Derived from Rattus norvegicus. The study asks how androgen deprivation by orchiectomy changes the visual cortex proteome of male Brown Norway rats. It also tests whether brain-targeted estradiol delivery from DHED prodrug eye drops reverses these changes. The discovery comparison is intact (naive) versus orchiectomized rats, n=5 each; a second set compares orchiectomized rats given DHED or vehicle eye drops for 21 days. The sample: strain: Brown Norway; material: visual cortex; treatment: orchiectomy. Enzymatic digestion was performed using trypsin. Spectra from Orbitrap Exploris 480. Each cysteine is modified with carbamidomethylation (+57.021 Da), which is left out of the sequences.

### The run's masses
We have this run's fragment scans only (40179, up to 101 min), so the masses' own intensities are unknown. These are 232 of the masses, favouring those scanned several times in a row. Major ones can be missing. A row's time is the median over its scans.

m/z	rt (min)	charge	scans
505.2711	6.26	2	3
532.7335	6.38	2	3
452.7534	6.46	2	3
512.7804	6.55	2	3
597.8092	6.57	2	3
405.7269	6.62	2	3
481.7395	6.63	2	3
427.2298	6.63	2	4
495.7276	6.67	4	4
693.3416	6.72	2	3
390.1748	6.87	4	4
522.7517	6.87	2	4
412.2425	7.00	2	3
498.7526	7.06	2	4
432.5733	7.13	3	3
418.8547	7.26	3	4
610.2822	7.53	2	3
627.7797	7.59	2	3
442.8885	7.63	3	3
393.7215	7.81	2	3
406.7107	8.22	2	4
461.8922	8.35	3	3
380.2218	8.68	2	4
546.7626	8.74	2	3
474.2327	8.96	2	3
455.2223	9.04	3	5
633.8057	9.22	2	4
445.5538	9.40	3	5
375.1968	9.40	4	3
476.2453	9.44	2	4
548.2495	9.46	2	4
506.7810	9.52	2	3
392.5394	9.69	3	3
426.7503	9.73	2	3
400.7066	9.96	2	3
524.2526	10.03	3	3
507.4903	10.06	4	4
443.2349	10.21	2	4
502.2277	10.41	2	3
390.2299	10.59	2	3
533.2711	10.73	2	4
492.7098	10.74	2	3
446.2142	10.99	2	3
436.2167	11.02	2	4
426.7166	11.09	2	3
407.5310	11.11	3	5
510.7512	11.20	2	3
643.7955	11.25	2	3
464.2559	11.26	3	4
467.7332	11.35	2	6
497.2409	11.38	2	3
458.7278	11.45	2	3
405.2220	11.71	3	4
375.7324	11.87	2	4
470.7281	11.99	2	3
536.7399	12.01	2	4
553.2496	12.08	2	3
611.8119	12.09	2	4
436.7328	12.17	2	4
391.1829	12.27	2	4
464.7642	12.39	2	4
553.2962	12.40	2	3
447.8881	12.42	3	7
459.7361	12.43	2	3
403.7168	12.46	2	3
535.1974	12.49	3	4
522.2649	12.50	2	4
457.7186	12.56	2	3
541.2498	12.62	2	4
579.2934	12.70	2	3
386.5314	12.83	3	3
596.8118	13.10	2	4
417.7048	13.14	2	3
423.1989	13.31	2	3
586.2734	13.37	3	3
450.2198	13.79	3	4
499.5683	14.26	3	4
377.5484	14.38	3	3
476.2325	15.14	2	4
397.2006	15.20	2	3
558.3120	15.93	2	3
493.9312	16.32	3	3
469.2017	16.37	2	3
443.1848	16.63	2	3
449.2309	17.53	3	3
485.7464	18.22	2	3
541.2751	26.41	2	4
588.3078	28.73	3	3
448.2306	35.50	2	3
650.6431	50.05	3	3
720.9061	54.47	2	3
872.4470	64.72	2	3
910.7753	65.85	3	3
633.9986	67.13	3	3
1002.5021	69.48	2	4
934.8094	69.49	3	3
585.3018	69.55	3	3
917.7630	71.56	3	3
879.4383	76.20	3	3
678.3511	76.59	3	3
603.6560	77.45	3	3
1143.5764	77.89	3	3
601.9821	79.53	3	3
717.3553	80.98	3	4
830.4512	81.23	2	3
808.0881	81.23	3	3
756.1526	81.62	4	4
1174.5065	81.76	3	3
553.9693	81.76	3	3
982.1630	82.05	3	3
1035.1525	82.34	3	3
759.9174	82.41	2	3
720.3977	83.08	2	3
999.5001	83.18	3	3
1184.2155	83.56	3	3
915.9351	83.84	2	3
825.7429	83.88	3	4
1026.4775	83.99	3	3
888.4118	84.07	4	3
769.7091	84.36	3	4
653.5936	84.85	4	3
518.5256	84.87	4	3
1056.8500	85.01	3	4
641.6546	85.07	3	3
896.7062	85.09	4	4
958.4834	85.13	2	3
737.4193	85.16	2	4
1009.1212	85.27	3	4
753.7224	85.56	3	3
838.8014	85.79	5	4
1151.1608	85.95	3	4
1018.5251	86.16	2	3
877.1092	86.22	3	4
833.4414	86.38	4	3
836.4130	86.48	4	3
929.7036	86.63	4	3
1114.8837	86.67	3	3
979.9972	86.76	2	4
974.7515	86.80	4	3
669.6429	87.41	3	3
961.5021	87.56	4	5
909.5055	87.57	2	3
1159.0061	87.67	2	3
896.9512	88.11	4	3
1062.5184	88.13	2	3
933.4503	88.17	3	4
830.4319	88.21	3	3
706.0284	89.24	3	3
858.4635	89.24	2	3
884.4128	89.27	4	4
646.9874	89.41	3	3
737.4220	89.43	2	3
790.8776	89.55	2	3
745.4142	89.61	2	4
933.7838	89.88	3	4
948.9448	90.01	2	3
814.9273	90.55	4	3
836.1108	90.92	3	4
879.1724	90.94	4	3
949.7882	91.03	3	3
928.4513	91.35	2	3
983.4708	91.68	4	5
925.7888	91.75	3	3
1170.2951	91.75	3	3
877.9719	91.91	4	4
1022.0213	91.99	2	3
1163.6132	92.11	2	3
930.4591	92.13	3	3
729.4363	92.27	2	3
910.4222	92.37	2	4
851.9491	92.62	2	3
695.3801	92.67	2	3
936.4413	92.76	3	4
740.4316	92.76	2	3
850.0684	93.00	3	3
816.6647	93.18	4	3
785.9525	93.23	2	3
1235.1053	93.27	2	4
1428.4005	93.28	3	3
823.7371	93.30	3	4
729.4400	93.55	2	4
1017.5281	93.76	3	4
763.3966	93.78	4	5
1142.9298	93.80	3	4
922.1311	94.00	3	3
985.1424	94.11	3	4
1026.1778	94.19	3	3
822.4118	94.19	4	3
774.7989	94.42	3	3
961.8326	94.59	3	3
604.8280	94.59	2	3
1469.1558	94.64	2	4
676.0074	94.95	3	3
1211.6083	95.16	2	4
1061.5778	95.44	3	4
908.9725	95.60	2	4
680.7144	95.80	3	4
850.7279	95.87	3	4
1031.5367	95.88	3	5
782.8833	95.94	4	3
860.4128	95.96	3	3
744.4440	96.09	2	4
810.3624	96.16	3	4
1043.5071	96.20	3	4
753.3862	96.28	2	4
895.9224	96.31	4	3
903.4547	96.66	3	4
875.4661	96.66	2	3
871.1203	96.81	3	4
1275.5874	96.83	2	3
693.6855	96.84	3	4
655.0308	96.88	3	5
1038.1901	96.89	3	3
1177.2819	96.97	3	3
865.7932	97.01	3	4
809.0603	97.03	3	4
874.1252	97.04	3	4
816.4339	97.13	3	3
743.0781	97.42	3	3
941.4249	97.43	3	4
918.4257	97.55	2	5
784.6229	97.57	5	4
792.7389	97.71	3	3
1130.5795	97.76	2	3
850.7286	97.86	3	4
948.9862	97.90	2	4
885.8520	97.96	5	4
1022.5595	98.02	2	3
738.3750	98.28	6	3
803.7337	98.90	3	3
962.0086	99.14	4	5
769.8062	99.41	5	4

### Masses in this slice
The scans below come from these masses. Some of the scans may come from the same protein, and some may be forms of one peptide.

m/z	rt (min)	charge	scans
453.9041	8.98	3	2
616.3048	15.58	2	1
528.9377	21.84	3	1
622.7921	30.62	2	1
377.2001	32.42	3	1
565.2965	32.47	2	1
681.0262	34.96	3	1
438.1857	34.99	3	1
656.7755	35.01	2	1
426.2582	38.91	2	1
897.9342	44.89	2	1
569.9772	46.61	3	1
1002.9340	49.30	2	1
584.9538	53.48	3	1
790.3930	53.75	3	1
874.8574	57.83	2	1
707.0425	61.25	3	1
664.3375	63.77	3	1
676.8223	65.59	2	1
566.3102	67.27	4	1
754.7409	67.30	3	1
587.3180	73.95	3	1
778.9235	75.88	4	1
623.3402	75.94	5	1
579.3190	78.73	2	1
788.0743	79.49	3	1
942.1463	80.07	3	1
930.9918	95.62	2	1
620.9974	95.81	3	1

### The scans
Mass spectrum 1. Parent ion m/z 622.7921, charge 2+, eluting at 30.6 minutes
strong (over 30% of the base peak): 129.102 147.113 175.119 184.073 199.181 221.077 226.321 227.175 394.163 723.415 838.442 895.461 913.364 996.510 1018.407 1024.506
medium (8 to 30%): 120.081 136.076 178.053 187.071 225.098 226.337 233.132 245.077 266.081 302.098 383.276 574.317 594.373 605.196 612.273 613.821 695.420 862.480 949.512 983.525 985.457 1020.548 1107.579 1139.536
Leading candidate: LIRGPGEN[+0.9840]GEDS 0.99
From: Twinfilin actin-binding protein 2 (Twf2, A0A8I6A2H9)
Fragment matches:
m/z 199.181: a2
m/z 1024.506: b10
m/z 838.442: b8
m/z 895.461: b9
m/z 221.077: y2
m/z 723.415: b7
m/z 996.510: a10
m/z 1018.407: y10
m/z 227.175: b2
m/z 187.071: internal GE
m/z 383.276: b3
m/z 302.098: internal GEN[+0.9840]
m/z 594.373: b6
m/z 695.420: a7
m/z 1139.536: b11
m/z 245.077: internal EN[+0.9840]

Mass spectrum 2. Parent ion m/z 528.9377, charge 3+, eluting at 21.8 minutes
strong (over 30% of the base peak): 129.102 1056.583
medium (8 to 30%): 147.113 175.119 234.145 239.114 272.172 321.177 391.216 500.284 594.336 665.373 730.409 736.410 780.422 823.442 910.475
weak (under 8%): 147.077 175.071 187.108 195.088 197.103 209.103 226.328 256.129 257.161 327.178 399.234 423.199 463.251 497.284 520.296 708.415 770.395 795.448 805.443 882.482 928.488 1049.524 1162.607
Leading candidate: DVAHLGPDPHRQSR 0.90
From: Dihydropyrimidinase-related protein 2 (Dpysl2, A0A8I6ANE0)
Fragment matches:
m/z 780.422: y6
m/z 175.119: y1
m/z 1049.524: y9
m/z 1162.607: y10
m/z 187.108: a2
m/z 423.199: b4

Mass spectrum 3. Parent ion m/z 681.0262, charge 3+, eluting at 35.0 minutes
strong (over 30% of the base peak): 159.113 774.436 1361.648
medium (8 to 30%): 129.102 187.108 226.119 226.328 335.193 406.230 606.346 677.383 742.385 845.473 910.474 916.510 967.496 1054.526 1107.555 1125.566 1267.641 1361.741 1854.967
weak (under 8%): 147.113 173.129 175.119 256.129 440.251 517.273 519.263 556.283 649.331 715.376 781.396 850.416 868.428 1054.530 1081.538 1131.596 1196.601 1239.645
Leading candidate: SVSSRPQPAGSAAAPASLASTK 0.99
From: Synergin gamma (Synrg, Q9JKC9)
Fragment matches:
m/z 774.436: y8
m/z 159.113: a2
m/z 742.385: b7
m/z 187.108: b2
m/z 845.473: y9
m/z 916.510: y10
m/z 129.102: y1-H2O
m/z 1854.967: y20
m/z 226.119: internal PQ
m/z 910.474: b9
m/z 606.346: y6
m/z 967.496: b10
m/z 1125.566: b12
m/z 677.383: y7
m/z 1267.641: b14
m/z 1054.526: b11
m/z 406.230: y4
m/z 1107.555: b12-H2O
m/z 335.193: y3
m/z 1196.601: b13
m/z 1131.596: y13
m/z 517.273: b5
m/z 147.113: y1
m/z 1239.645: a14
m/z 256.129: b3-H2O
m/z 440.251: internal PASLA

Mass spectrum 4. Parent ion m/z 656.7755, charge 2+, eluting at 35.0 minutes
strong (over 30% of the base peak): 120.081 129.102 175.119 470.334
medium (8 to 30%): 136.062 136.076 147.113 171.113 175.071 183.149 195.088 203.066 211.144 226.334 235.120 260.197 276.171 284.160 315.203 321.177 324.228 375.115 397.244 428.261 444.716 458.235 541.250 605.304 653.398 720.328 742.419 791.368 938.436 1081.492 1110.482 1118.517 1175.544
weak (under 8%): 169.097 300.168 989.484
Leading candidate: SDGDFADFHSSK 0.99
From: Synergin gamma (Synrg, Q9JKC9)
Fragment matches:
m/z 129.102: y1-H2O
m/z 120.081: immonium F
m/z 147.113: y1
m/z 203.066: b2
m/z 791.368: y7
m/z 175.071: a2
m/z 938.436: y8
m/z 605.304: y5
m/z 720.328: y6
m/z 321.177: y3
m/z 1110.482: y10
m/z 458.235: y4
m/z 375.115: b4

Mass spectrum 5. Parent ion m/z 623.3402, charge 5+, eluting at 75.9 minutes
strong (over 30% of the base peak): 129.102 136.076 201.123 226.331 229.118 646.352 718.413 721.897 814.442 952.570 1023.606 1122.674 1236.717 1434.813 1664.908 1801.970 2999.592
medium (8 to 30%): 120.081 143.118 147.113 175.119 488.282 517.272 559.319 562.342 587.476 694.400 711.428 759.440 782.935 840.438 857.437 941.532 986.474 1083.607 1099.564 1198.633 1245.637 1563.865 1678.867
Leading candidate: LDLERETIELVHTEPTNVAQLPSRVPR 0.98
From: Twinfilin actin-binding protein 2 (Twf2, A0A8I6A2H9)
Fragment matches:
m/z 1023.606: y9
m/z 1434.813: y13
m/z 1801.970: y16
m/z 1664.908: y15
m/z 1236.717: y11
m/z 201.123: a2
m/z 2999.592: y26
m/z 229.118: b2
m/z 952.570: y8
m/z 1122.674: y10
m/z 1563.865: y14
m/z 694.400: y6-NH3
m/z 1099.564: b9
m/z 711.428: y6
m/z 1678.867: b14
m/z 175.119: y1
m/z 857.437: b7

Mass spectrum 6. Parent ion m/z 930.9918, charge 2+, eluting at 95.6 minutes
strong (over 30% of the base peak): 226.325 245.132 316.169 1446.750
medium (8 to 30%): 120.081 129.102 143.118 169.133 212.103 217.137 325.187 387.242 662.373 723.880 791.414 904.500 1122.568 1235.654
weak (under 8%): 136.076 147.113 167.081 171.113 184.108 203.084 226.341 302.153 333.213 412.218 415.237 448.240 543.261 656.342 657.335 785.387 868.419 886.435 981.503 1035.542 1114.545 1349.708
Leading candidate: LMAVPNLSMLETIDSVK 0.99
From: Pyridoxal phosphate homeostasis protein (Plpbp, A0ABK0LN13)
Fragment matches:
m/z 316.169: b3
m/z 245.132: b2
m/z 1446.750: y13
m/z 217.137: a2
m/z 212.103: internal PN
m/z 1122.568: y10
m/z 387.242: a4
m/z 325.187: internal PNL
m/z 904.500: y8
m/z 662.373: y6
m/z 791.414: y7
m/z 143.118: internal AV-CO
m/z 129.102: y1-H2O
m/z 1235.654: y11
m/z 723.880: y13^2
m/z 1035.542: y9
m/z 203.084: internal MA
m/z 1349.708: y12
m/z 147.113: y1
m/z 448.240: y4
m/z 302.153: internal MAV
m/z 412.218: internal PNLS
m/z 333.213: y3
m/z 543.261: internal PNLSM
m/z 415.237: b4
m/z 656.342: internal PNLSML
m/z 184.108: internal PN-CO
m/z 171.113: internal AV

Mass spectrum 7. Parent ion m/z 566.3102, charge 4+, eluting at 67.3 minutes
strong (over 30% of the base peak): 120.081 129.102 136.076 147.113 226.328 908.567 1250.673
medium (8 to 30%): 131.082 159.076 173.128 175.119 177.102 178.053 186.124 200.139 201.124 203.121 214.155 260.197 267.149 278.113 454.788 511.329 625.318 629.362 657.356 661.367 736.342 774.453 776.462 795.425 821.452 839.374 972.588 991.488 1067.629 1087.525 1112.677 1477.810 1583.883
Leading candidate: ASGKEALQNIYDQSDRLLIK 0.90
From: Dihydropyrimidinase-related protein 2 (Dpysl2, A0A8I6ANE0)
Fragment matches:
m/z 136.076: immonium Y
m/z 129.102: y1-H2O
m/z 147.113: y1
m/z 1250.673: y10
m/z 657.356: b7
m/z 131.082: a2
m/z 629.362: a7
m/z 159.076: b2
m/z 260.197: y2
m/z 1477.810: y12
m/z 972.588: y8
Probable co-eluting peptide: YRWTEYGLTFTEK, charge 3, m/z 565.28; its peaks: y5 625.318, b5 736.342, y7 795.425, y9 1087.525

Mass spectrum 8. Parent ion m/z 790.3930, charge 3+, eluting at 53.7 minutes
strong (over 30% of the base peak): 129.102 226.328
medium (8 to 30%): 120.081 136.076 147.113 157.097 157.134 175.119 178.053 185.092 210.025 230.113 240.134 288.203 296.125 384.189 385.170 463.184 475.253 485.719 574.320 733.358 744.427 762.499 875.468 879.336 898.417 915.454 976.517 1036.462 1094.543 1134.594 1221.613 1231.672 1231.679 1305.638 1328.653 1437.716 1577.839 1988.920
Leading candidate: QQKGEFAIEGYDVRMNNTLR 0.50; or LDVYFEYEEKIM[+15.9949]SKTTLDK as its M+1 isotope 0.10; or anything else 0.40
More than one sequence is compatible with the scan.
From: Src kinase-associated phosphoprotein 2 (Skap2, Q920G0), if the peptide is right
Fragment matches for the first candidate:
m/z 733.358: b13^2
m/z 136.076: immonium Y
m/z 175.119: y1
m/z 120.081: immonium F
m/z 288.203: y2

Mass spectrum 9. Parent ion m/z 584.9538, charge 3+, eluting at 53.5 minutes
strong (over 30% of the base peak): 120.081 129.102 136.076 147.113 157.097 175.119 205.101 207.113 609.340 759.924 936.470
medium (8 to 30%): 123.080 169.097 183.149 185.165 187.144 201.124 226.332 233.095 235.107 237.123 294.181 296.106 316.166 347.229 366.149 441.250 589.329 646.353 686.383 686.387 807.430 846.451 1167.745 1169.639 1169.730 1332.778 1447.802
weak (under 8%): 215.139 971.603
Leading candidate: QSGKAAEDEEVPAFFK 0.90
From: Dihydropyrimidinase-related protein 2 (Dpysl2, A0A8I6ANE0)
Fragment matches:
m/z 129.102: y1-H2O
m/z 120.081: immonium F
m/z 609.340: y5
m/z 147.113: y1
m/z 294.181: y2
m/z 441.250: y3

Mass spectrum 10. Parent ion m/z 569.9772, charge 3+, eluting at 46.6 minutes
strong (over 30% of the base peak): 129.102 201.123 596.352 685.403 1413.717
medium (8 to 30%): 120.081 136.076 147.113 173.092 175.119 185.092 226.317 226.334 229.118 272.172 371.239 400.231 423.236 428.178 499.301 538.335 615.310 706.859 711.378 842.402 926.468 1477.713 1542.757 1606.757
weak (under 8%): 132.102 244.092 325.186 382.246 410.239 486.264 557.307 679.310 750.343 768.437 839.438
Leading candidate: KPGVGVFPSQDPVQPR 0.99
From: a variant or close relative of Synergin gamma (Synrg, Q9JKC9)
Fragment matches:
m/z 596.352: y5
m/z 685.403: b7
m/z 120.081: immonium F
m/z 175.119: y1
m/z 711.378: y6
m/z 538.335: b6
m/z 272.172: y2
m/z 400.231: y3
m/z 428.178: internal PSQD
m/z 499.301: y4
m/z 926.468: y8
m/z 839.438: y7
m/z 382.246: b4
m/z 557.307: internal PGVGVF
m/z 410.239: internal PGVGV
m/z 325.186: internal PVQ

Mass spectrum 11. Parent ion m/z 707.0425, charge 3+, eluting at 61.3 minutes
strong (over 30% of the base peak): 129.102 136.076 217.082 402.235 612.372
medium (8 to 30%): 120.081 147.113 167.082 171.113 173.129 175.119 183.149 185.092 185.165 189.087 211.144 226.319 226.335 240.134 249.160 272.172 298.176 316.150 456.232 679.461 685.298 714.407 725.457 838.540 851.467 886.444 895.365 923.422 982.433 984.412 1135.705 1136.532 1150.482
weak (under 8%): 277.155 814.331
Leading candidate: TSNSQHGNSAPSLLIPLPGTK 0.90
From: Synergin gamma (Synrg, Q9JKC9)
Fragment matches:
m/z 129.102: y1-H2O
m/z 402.235: y4
m/z 612.372: y6
m/z 189.087: b2
m/z 984.412: b10
m/z 725.457: y7
m/z 147.113: y1
m/z 249.160: y5-H2O^2
m/z 838.540: y8
m/z 895.365: b9-H2O
m/z 1135.705: y11
m/z 1150.482: b12-H2O
m/z 298.176: y6-NH3^2

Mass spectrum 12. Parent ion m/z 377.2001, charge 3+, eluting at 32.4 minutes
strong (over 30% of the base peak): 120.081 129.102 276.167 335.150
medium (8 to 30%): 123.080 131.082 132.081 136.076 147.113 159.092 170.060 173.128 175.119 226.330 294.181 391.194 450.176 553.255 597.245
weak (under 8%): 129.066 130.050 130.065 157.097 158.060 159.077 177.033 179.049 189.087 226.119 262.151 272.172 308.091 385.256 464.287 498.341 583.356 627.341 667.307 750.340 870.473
Leading candidate: ASTDKYAVFK 0.99
From: Synergin gamma (Synrg, Q9JKC9)
Fragment matches:
m/z 129.102: y1-H2O
m/z 120.081: immonium F
m/z 147.113: y1
m/z 136.076: immonium Y
m/z 294.181: y2
m/z 131.082: a2
m/z 159.077: b2
m/z 870.473: y7
m/z 464.287: y4

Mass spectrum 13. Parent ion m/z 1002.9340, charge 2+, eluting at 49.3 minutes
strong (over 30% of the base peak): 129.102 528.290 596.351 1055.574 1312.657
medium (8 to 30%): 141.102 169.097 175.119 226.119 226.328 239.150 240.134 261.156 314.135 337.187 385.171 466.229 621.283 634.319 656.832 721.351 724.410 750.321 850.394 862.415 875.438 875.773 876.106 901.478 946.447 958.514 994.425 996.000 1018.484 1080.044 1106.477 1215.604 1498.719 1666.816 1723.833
Leading candidate: QKFCGMFCPVEGSSENK 0.90
From: Dihydropyrimidinase-related protein 2 (Dpysl2, A0A8I6ANE0)
Fragment matches:
m/z 129.102: y1-H2O
m/z 946.447: y9
m/z 239.150: b2-H2O
m/z 240.134: b2-NH3
m/z 621.283: b5
m/z 994.425: parent-NH3^2
m/z 261.156: y2
m/z 1106.477: y10
m/z 750.321: y7

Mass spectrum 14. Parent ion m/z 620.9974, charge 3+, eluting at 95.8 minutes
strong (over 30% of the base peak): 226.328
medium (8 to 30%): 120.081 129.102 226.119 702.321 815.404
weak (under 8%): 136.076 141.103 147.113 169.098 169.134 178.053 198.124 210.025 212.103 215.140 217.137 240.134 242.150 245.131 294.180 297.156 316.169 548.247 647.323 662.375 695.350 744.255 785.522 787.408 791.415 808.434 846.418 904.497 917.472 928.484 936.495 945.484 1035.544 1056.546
Same neutral mass as scan 6, at another charge and at about the same time. The peaks in common include that scan's b2, b3, y1, y6, y7, y8 and y9.
Leading candidate: LMAVPNLSMLETIDSVK 0.90
From: Pyridoxal phosphate homeostasis protein (Plpbp, A0ABK0LN13)
Fragment matches:
m/z 129.102: y1-H2O
m/z 147.113: y1
m/z 316.169: b3
m/z 791.415: y7
m/z 217.137: a2
m/z 808.434: b8-H2O
m/z 245.131: b2
m/z 904.497: y8
m/z 1035.544: y9
m/z 662.375: y6
Probable co-eluting peptide: DRFEPGILQLSQWFK, charge 3, m/z 622.00; its peaks: y2 294.180, b4 548.247, y5 695.350, b6 702.321, b7 815.404, b8 928.484, y7 936.495, b9 1056.546

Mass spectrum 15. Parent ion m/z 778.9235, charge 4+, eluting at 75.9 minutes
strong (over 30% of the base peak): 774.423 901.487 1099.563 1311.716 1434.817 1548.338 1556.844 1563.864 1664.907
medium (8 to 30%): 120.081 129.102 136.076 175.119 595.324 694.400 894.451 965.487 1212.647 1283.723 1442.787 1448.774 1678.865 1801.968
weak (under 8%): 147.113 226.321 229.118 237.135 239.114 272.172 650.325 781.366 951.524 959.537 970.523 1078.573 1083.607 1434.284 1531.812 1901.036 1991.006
The same neutral mass as scan 5, at another charge and at about the same time. The peaks in common include that scan's b2, b9, b14, y1, y13, y14, y15 and y16.
Leading candidate: LDLERETIELVHTEPTNVAQLPSRVPR 0.90
From: Twinfilin actin-binding protein 2 (Twf2, A0A8I6A2H9)
Fragment matches:
m/z 1556.844: parent^2
m/z 1664.907: y15
m/z 1434.817: y13
m/z 1311.716: b11
m/z 901.487: y16^2
m/z 1099.563: b9
m/z 1563.864: y14
m/z 774.423: parent-H2O^4
m/z 1212.647: b10
m/z 1801.968: y16
m/z 694.400: y6-NH3
m/z 1448.774: b12
m/z 1283.723: a11
m/z 1442.787: y25^2
m/z 1678.865: b14
m/z 175.119: y1
m/z 1901.036: y17
m/z 1531.812: b13-H2O
m/z 239.114: internal HT
m/z 1434.284: y25-NH3^2
m/z 1991.006: b17
m/z 970.523: b8
m/z 229.118: b2
m/z 272.172: y2
m/z 237.135: internal VH
Probable co-eluting peptide: GSFGELALMYNTPR, charge 2, m/z 778.38; its peaks: y5 650.325, y6 781.366, y7 894.451, y8 965.487, y9 1078.573

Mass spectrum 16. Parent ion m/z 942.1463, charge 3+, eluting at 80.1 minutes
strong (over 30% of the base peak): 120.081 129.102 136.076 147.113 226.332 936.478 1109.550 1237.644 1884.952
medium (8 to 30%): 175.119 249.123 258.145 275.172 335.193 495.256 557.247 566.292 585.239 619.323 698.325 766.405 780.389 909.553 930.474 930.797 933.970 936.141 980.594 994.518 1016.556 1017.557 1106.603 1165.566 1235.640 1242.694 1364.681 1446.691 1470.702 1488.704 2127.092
Leading candidate: EFGGGHIKDELFGTVKDDLSLAGYQK 0.90
From: Twinfilin actin-binding protein 2 (Twf2, A0A8I6A2H9)
Fragment matches:
m/z 129.102: y1-H2O
m/z 936.478: parent-NH3^3
m/z 120.081: immonium F
m/z 136.076: immonium Y
m/z 1109.550: y10
m/z 147.113: y1
m/z 1237.644: y11
m/z 249.123: a2
m/z 495.256: y4
m/z 258.145: y2-NH3
m/z 936.141: parent-H2O^3
m/z 585.239: b6
m/z 698.325: b7
m/z 766.405: y7
m/z 275.172: y2
m/z 619.323: y11^2
m/z 566.292: y5
m/z 1470.702: b14-H2O
m/z 2127.092: y19
m/z 557.247: a6
m/z 994.518: y9
m/z 933.970: y17-NH3^2
m/z 1488.704: b14

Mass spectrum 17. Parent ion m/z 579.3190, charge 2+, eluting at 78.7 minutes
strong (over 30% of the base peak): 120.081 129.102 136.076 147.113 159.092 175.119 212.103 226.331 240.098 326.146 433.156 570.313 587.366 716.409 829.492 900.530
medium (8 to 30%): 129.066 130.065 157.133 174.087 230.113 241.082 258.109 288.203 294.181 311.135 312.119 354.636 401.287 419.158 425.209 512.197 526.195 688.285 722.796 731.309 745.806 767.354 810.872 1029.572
Leading candidate: QEALEWLLR 0.99
From: Xaa-Pro aminopeptidase 1 (Xpnpep1, O54975)
Fragment matches:
m/z 900.530: y7
m/z 716.409: y5
m/z 587.366: y4
m/z 570.313: parent-H2O^2
m/z 175.119: y1
m/z 829.492: y6
m/z 240.098: b2-H2O
m/z 159.092: immonium W
m/z 230.113: a2
m/z 288.203: y2
m/z 401.287: y3
m/z 241.082: b2-NH3
m/z 311.135: b3-H2O
m/z 1029.572: y8
m/z 312.119: b3-NH3
m/z 258.109: b2

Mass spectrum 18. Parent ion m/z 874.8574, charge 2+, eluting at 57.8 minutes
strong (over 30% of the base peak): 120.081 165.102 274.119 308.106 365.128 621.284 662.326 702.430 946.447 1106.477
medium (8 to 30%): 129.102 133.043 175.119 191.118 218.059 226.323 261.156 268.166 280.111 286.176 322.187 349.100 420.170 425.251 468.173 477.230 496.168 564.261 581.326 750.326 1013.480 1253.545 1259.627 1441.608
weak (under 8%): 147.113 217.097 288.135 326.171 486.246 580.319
Relative to scan 13, this peptide measures about 256.15 Da lighter. Shared peaks include scan 13's y2, y7, y9 and y10. Shifted by that mass: that scan's b5 to 365.128 (b3 here).
Leading candidate: FCGMFCPVEGSSENK 0.99
From: Dihydropyrimidinase-related protein 2 (Dpysl2, A0A8I6ANE0)
Fragment matches:
m/z 946.447: y9
m/z 120.081: immonium F
m/z 365.128: b3
m/z 621.284: y6
m/z 1106.477: y10
m/z 308.106: b2
m/z 1253.545: y11
m/z 750.326: y7
m/z 349.100: internal CGM
m/z 1441.608: y13
m/z 129.102: y1-H2O
m/z 496.168: b4
m/z 261.156: y2
m/z 468.173: a4
m/z 280.111: a2
m/z 477.230: y4
m/z 133.043: immonium C(cam)
m/z 218.059: internal CG
m/z 564.261: y5
m/z 147.113: y1
m/z 326.171: internal PVE

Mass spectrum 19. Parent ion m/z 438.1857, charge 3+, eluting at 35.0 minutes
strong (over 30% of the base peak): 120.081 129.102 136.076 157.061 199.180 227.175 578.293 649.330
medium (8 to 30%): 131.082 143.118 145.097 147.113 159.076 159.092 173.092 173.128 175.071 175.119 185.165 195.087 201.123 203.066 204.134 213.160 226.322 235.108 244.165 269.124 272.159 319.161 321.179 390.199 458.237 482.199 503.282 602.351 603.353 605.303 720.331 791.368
Same neutral mass as scan 4, at another charge and at about the same time. The peaks in common include that scan's b2, y1, y3, y4, y5, y6 and y7.
Leading candidate: SDGDFADFHSSK 0.99
From: Synergin gamma (Synrg, Q9JKC9)
Fragment matches:
m/z 120.081: immonium F
m/z 129.102: y1-H2O
m/z 147.113: y1
m/z 175.071: a2
m/z 791.368: y7
m/z 720.331: y6
m/z 203.066: b2
m/z 605.303: y5
m/z 458.237: y4
m/z 321.179: y3

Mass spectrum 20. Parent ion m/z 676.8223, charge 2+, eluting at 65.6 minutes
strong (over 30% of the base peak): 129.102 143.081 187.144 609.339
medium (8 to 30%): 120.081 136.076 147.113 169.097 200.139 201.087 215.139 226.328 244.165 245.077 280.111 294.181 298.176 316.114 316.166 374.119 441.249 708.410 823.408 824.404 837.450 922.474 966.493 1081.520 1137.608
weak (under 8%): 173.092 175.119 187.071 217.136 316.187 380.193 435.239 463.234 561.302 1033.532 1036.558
Compared with scan 9, the neutral mass is about 400.21 Da lighter. Recurring here: scan 9's y1, y2, y3 and y5.
Leading candidate: AAEDEEVPAFFK 0.99
From: Dihydropyrimidinase-related protein 2 (Dpysl2, A0A8I6ANE0)
Fragment matches:
m/z 609.339: y5
m/z 143.081: b2
m/z 129.102: y1-H2O
m/z 147.113: y1
m/z 1081.520: y9
m/z 120.081: immonium F
m/z 245.077: internal ED
m/z 708.410: y6
m/z 294.181: y2
m/z 441.249: y3
m/z 316.166: internal PAF
m/z 837.450: y7
m/z 966.493: y8
m/z 169.097: internal PA
m/z 374.119: internal EDE
m/z 201.087: internal AE
m/z 316.114: internal AED
m/z 173.092: internal AE-CO
m/z 463.234: internal PAFF

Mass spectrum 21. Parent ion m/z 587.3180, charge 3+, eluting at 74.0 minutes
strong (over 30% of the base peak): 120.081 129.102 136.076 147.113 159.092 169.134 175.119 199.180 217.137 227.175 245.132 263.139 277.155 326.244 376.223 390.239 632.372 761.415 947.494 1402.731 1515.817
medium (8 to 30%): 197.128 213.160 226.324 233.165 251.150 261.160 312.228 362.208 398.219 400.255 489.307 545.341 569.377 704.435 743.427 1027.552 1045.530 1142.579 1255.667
Leading candidate: IMLFIDGDRIDAPGVK 0.90
From: Xaa-Pro aminopeptidase 1 (Xpnpep1, O54975)
Fragment matches:
m/z 217.137: a2
m/z 120.081: immonium F
m/z 129.102: y1-H2O
m/z 1515.817: y14
m/z 147.113: y1
m/z 245.132: b2
m/z 1402.731: y13
m/z 1027.552: y10
m/z 1255.667: y12
m/z 1142.579: y11
m/z 400.255: y4

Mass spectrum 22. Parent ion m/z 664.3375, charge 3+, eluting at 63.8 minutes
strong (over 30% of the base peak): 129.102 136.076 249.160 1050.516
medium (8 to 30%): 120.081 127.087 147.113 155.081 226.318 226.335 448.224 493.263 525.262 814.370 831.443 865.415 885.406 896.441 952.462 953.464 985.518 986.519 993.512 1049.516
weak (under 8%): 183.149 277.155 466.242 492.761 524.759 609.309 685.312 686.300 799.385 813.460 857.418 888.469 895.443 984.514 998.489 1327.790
Leading candidate: NRDDALEAIKGNLDGFSR 0.90
From: Synergin gamma (Synrg, Q9JKC9)
Fragment matches:
m/z 865.415: y8
m/z 993.512: y9
m/z 885.406: b8
m/z 120.081: immonium F
m/z 814.370: b7
m/z 998.489: b9
m/z 466.242: y4

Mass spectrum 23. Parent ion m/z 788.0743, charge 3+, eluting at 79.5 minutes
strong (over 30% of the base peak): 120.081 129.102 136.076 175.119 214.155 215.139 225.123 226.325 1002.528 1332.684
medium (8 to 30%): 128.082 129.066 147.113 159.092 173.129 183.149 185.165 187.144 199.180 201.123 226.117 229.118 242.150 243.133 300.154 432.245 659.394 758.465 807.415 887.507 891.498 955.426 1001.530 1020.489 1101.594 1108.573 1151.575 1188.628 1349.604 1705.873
Leading candidate: QLSLEGAGLAIEEFKENTPSTK 0.60; or anything else 0.40
From: Synergin gamma (Synrg, Q9JKC9), if the peptide is right
Fragment matches:
m/z 129.102: y1-H2O
m/z 120.081: immonium F
m/z 225.123: b2-NH3
m/z 214.155: a2
m/z 300.154: internal LEG
m/z 147.113: y1
m/z 159.092: y3-H2O^2
m/z 242.150: b2
m/z 1108.573: b21^2
m/z 432.245: y4

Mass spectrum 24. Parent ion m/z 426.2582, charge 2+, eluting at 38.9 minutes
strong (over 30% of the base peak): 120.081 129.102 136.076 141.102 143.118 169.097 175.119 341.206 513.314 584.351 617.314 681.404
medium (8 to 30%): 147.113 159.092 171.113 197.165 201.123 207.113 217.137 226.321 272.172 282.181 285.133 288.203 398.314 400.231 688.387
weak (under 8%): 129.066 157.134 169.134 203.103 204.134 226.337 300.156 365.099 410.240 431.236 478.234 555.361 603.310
Leading candidate: GLPAIQPR 0.99
From: Pyridoxal phosphate homeostasis protein (Plpbp, A0ABK0LN13)
Fragment matches:
m/z 584.351: y5
m/z 341.206: y6^2
m/z 513.314: y4
m/z 143.118: a2
m/z 681.404: y6
m/z 169.097: internal PA
m/z 141.102: internal PA-CO
m/z 175.119: y1
m/z 400.231: y3
m/z 272.172: y2
m/z 171.113: b2
m/z 282.181: internal LPA
m/z 410.240: internal PAIQ

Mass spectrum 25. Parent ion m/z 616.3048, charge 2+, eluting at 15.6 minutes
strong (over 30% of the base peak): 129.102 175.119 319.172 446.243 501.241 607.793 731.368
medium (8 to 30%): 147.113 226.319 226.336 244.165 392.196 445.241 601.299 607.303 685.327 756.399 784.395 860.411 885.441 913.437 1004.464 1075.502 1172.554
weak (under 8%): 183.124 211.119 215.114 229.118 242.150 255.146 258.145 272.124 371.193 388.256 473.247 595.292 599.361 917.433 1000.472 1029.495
Leading candidate: RASGEPSVESGR 0.99
From: Dihydropyrimidinase-related protein 2 (Dpysl2, A0A8I6ANE0)
Fragment matches:
m/z 607.793: parent-NH3^2
m/z 731.368: y7
m/z 175.119: y1
m/z 501.241: b5
m/z 319.172: y3
m/z 1075.502: y11
m/z 913.437: b9
m/z 607.303: parent-H2O^2
m/z 1004.464: y10
m/z 784.395: b8
m/z 860.411: y8
m/z 685.327: b7
m/z 756.399: a8
m/z 885.441: a9
m/z 215.114: y2-NH3
m/z 473.247: a5
m/z 229.118: internal VE
m/z 1000.472: b10
m/z 211.119: b2-NH3
m/z 917.433: y9

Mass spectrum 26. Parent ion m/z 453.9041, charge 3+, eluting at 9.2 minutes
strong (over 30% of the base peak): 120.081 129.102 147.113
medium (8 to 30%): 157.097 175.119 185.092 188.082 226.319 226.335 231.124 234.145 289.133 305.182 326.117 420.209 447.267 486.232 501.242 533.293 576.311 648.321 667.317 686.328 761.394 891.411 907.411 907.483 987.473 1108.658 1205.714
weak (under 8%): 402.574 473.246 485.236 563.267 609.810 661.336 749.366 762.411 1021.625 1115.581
Leading candidate: RASGEPSVESGRK 0.90
From: Dihydropyrimidinase-related protein 2 (Dpysl2, A0A8I6ANE0)
Fragment matches:
m/z 129.102: y1-H2O
m/z 147.113: y1
m/z 501.242: b5
m/z 576.311: y5
m/z 667.317: b7-H2O
m/z 447.267: y4
m/z 762.411: y7
m/z 473.246: a5

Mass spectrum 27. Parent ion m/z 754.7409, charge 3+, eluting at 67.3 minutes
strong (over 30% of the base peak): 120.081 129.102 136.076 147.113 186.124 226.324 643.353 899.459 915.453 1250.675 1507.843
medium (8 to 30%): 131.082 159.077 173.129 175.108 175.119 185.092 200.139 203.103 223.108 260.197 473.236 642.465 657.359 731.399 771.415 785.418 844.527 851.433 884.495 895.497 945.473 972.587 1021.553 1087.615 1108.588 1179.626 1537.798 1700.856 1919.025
Same neutral mass as scan 7, in a different charge state and at about the same time. Recurring here: that scan's b2, b7, y1, y2, y8 and y10.
Leading candidate: ASGKEALQNIYDQSDRLLIK 0.99
From: Dihydropyrimidinase-related protein 2 (Dpysl2, A0A8I6ANE0)
Fragment matches:
m/z 129.102: y1-H2O
m/z 136.076: immonium Y
m/z 1250.675: y10
m/z 147.113: y1
m/z 899.459: b9
m/z 1087.615: y9
m/z 1919.025: y16
m/z 972.587: y8
m/z 260.197: y2
m/z 895.497: y15^2
m/z 473.236: b5
m/z 159.077: b2
m/z 642.465: y5
m/z 657.359: b7
m/z 785.418: b8
m/z 131.082: a2
m/z 844.527: y7
m/z 945.473: b17^2

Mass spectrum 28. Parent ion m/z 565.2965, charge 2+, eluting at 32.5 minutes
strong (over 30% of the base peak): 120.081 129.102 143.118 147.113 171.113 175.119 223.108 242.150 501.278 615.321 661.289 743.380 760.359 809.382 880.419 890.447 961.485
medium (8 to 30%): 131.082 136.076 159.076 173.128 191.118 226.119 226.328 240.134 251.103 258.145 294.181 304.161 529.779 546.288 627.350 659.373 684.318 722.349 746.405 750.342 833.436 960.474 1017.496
The same neutral mass as scan 12, at another charge and at about the same time. Recurring here: that scan's b2, y1 and y2.
Leading candidate: ASTDKYAVFK 0.90
From: Synergin gamma (Synrg, Q9JKC9)
Fragment matches:
m/z 129.102: y1-H2O
m/z 120.081: immonium F
m/z 147.113: y1
m/z 136.076: immonium Y
m/z 159.076: b2
m/z 294.181: y2
m/z 627.350: y5
m/z 131.082: a2
m/z 529.779: y9^2

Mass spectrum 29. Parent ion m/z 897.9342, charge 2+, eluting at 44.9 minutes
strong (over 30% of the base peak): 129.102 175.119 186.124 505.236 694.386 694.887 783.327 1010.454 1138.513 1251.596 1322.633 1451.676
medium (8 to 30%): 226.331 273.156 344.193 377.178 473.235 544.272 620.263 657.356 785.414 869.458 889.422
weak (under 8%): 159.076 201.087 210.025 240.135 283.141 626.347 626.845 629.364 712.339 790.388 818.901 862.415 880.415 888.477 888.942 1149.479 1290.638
Compared with scan 27, this peptide measures about 467.35 Da lighter. The peaks in common include that scan's b2, b5, b7 and b8. Shifted by that mass: scan 27's y5 to 175.119 (y1 here), y7 to 377.178 (y3 here), y8 to 505.236 (y4 here), y9 to 620.263 (y5 here), y10 to 783.327 (y6 here).
Leading candidate: ASGKEALQNIYDQSDR 0.99
From: Dihydropyrimidinase-related protein 2 (Dpysl2, A0A8I6ANE0)
Fragment matches:
m/z 1138.513: y9
m/z 1322.633: y11
m/z 1010.454: y8
m/z 1251.596: y10
m/z 1451.676: y12
m/z 186.124: internal GK
m/z 783.327: y6
m/z 505.236: y4
m/z 175.119: y1
m/z 473.235: b5
m/z 544.272: b6
m/z 657.356: b7
m/z 620.263: y5
m/z 889.422: parent-NH3^2
m/z 273.156: internal SGK
m/z 344.193: b4
m/z 377.178: y3
m/z 785.414: b8
m/z 818.901: y14^2
m/z 790.388: y13^2
m/z 629.364: a7
m/z 862.415: y15^2
m/z 201.087: internal EA
m/z 159.076: b2
m/z 1290.638: b12

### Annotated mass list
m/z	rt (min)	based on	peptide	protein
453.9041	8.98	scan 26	RASGEPSVESGRK	Dpysl2
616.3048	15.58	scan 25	RASGEPSVESGR	Dpysl2
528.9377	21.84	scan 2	DVAHLGPDPHRQSR	Dpysl2
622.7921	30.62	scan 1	LIRGPGEN[+0.9840]GEDS	Twf2
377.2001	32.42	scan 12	ASTDKYAVFK	Synrg
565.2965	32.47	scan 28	ASTDKYAVFK	Synrg
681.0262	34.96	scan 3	SVSSRPQPAGSAAAPASLASTK	Synrg
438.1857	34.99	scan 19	SDGDFADFHSSK	Synrg
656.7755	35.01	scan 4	SDGDFADFHSSK	Synrg
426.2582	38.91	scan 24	GLPAIQPR	Plpbp
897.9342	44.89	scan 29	ASGKEALQNIYDQSDR	Dpysl2
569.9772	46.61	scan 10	KPGVGVFPSQDPVQPR	a variant or close relative of Synrg
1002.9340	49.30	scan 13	QKFCGMFCPVEGSSENK	Dpysl2
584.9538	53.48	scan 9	QSGKAAEDEEVPAFFK	Dpysl2
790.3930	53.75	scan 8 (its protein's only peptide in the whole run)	QQKGEFAIEGYDVRMNNTLR (uncertain)	Skap2, if the peptide is right (rests on one peptide)
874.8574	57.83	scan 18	FCGMFCPVEGSSENK	Dpysl2
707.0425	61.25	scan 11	TSNSQHGNSAPSLLIPLPGTK	Synrg
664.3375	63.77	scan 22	NRDDALEAIKGNLDGFSR	Synrg
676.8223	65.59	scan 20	AAEDEEVPAFFK	Dpysl2
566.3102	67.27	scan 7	ASGKEALQNIYDQSDRLLIK	Dpysl2
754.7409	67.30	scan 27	ASGKEALQNIYDQSDRLLIK	Dpysl2
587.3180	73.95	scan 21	IMLFIDGDRIDAPGVK	Xpnpep1
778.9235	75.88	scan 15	LDLERETIELVHTEPTNVAQLPSRVPR	Twf2
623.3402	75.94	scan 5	LDLERETIELVHTEPTNVAQLPSRVPR	Twf2
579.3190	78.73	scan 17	QEALEWLLR	Xpnpep1
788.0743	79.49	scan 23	QLSLEGAGLAIEEFKENTPSTK (uncertain)	Synrg, if the peptide is right
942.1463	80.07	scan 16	EFGGGHIKDELFGTVKDDLSLAGYQK	Twf2
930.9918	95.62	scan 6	LMAVPNLSMLETIDSVK	Plpbp
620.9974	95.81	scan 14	LMAVPNLSMLETIDSVK	Plpbp

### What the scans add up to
- Scans 1, 5, 15 and 16: 3 peptides of Twinfilin actin-binding protein 2 (Twf2, A0A8I6A2H9). These scans cover residues 112-137, 206-232 and 339-350 of its 350 residues.
- Scans 2, 7, 9, 13, 18, 20, 25, 26, 27 and 29: 9 peptides of Dihydropyrimidinase-related protein 2 (Dpysl2, A0A8I6ANE0). These scans cover residues 6-21, 32-48, 70-96 and 102-121 of its 673 residues.
- Scans 3, 4, 10, 11, 12, 19, 22 and 28: 6 peptides of Synergin gamma (Synrg, Q9JKC9) or of its close relatives. Scan 23 may belong here too.
- Scans 6, 14 and 24: 2 peptides of Pyridoxal phosphate homeostasis protein (Plpbp, A0ABK0LN13). These scans cover residues 34-41 and 105-121 of its 297 residues.
- Scans 17 and 21: 2 peptides of Xaa-Pro aminopeptidase 1 (Xpnpep1, O54975). These scans cover residues 233-248 and 606-614 of its 623 residues.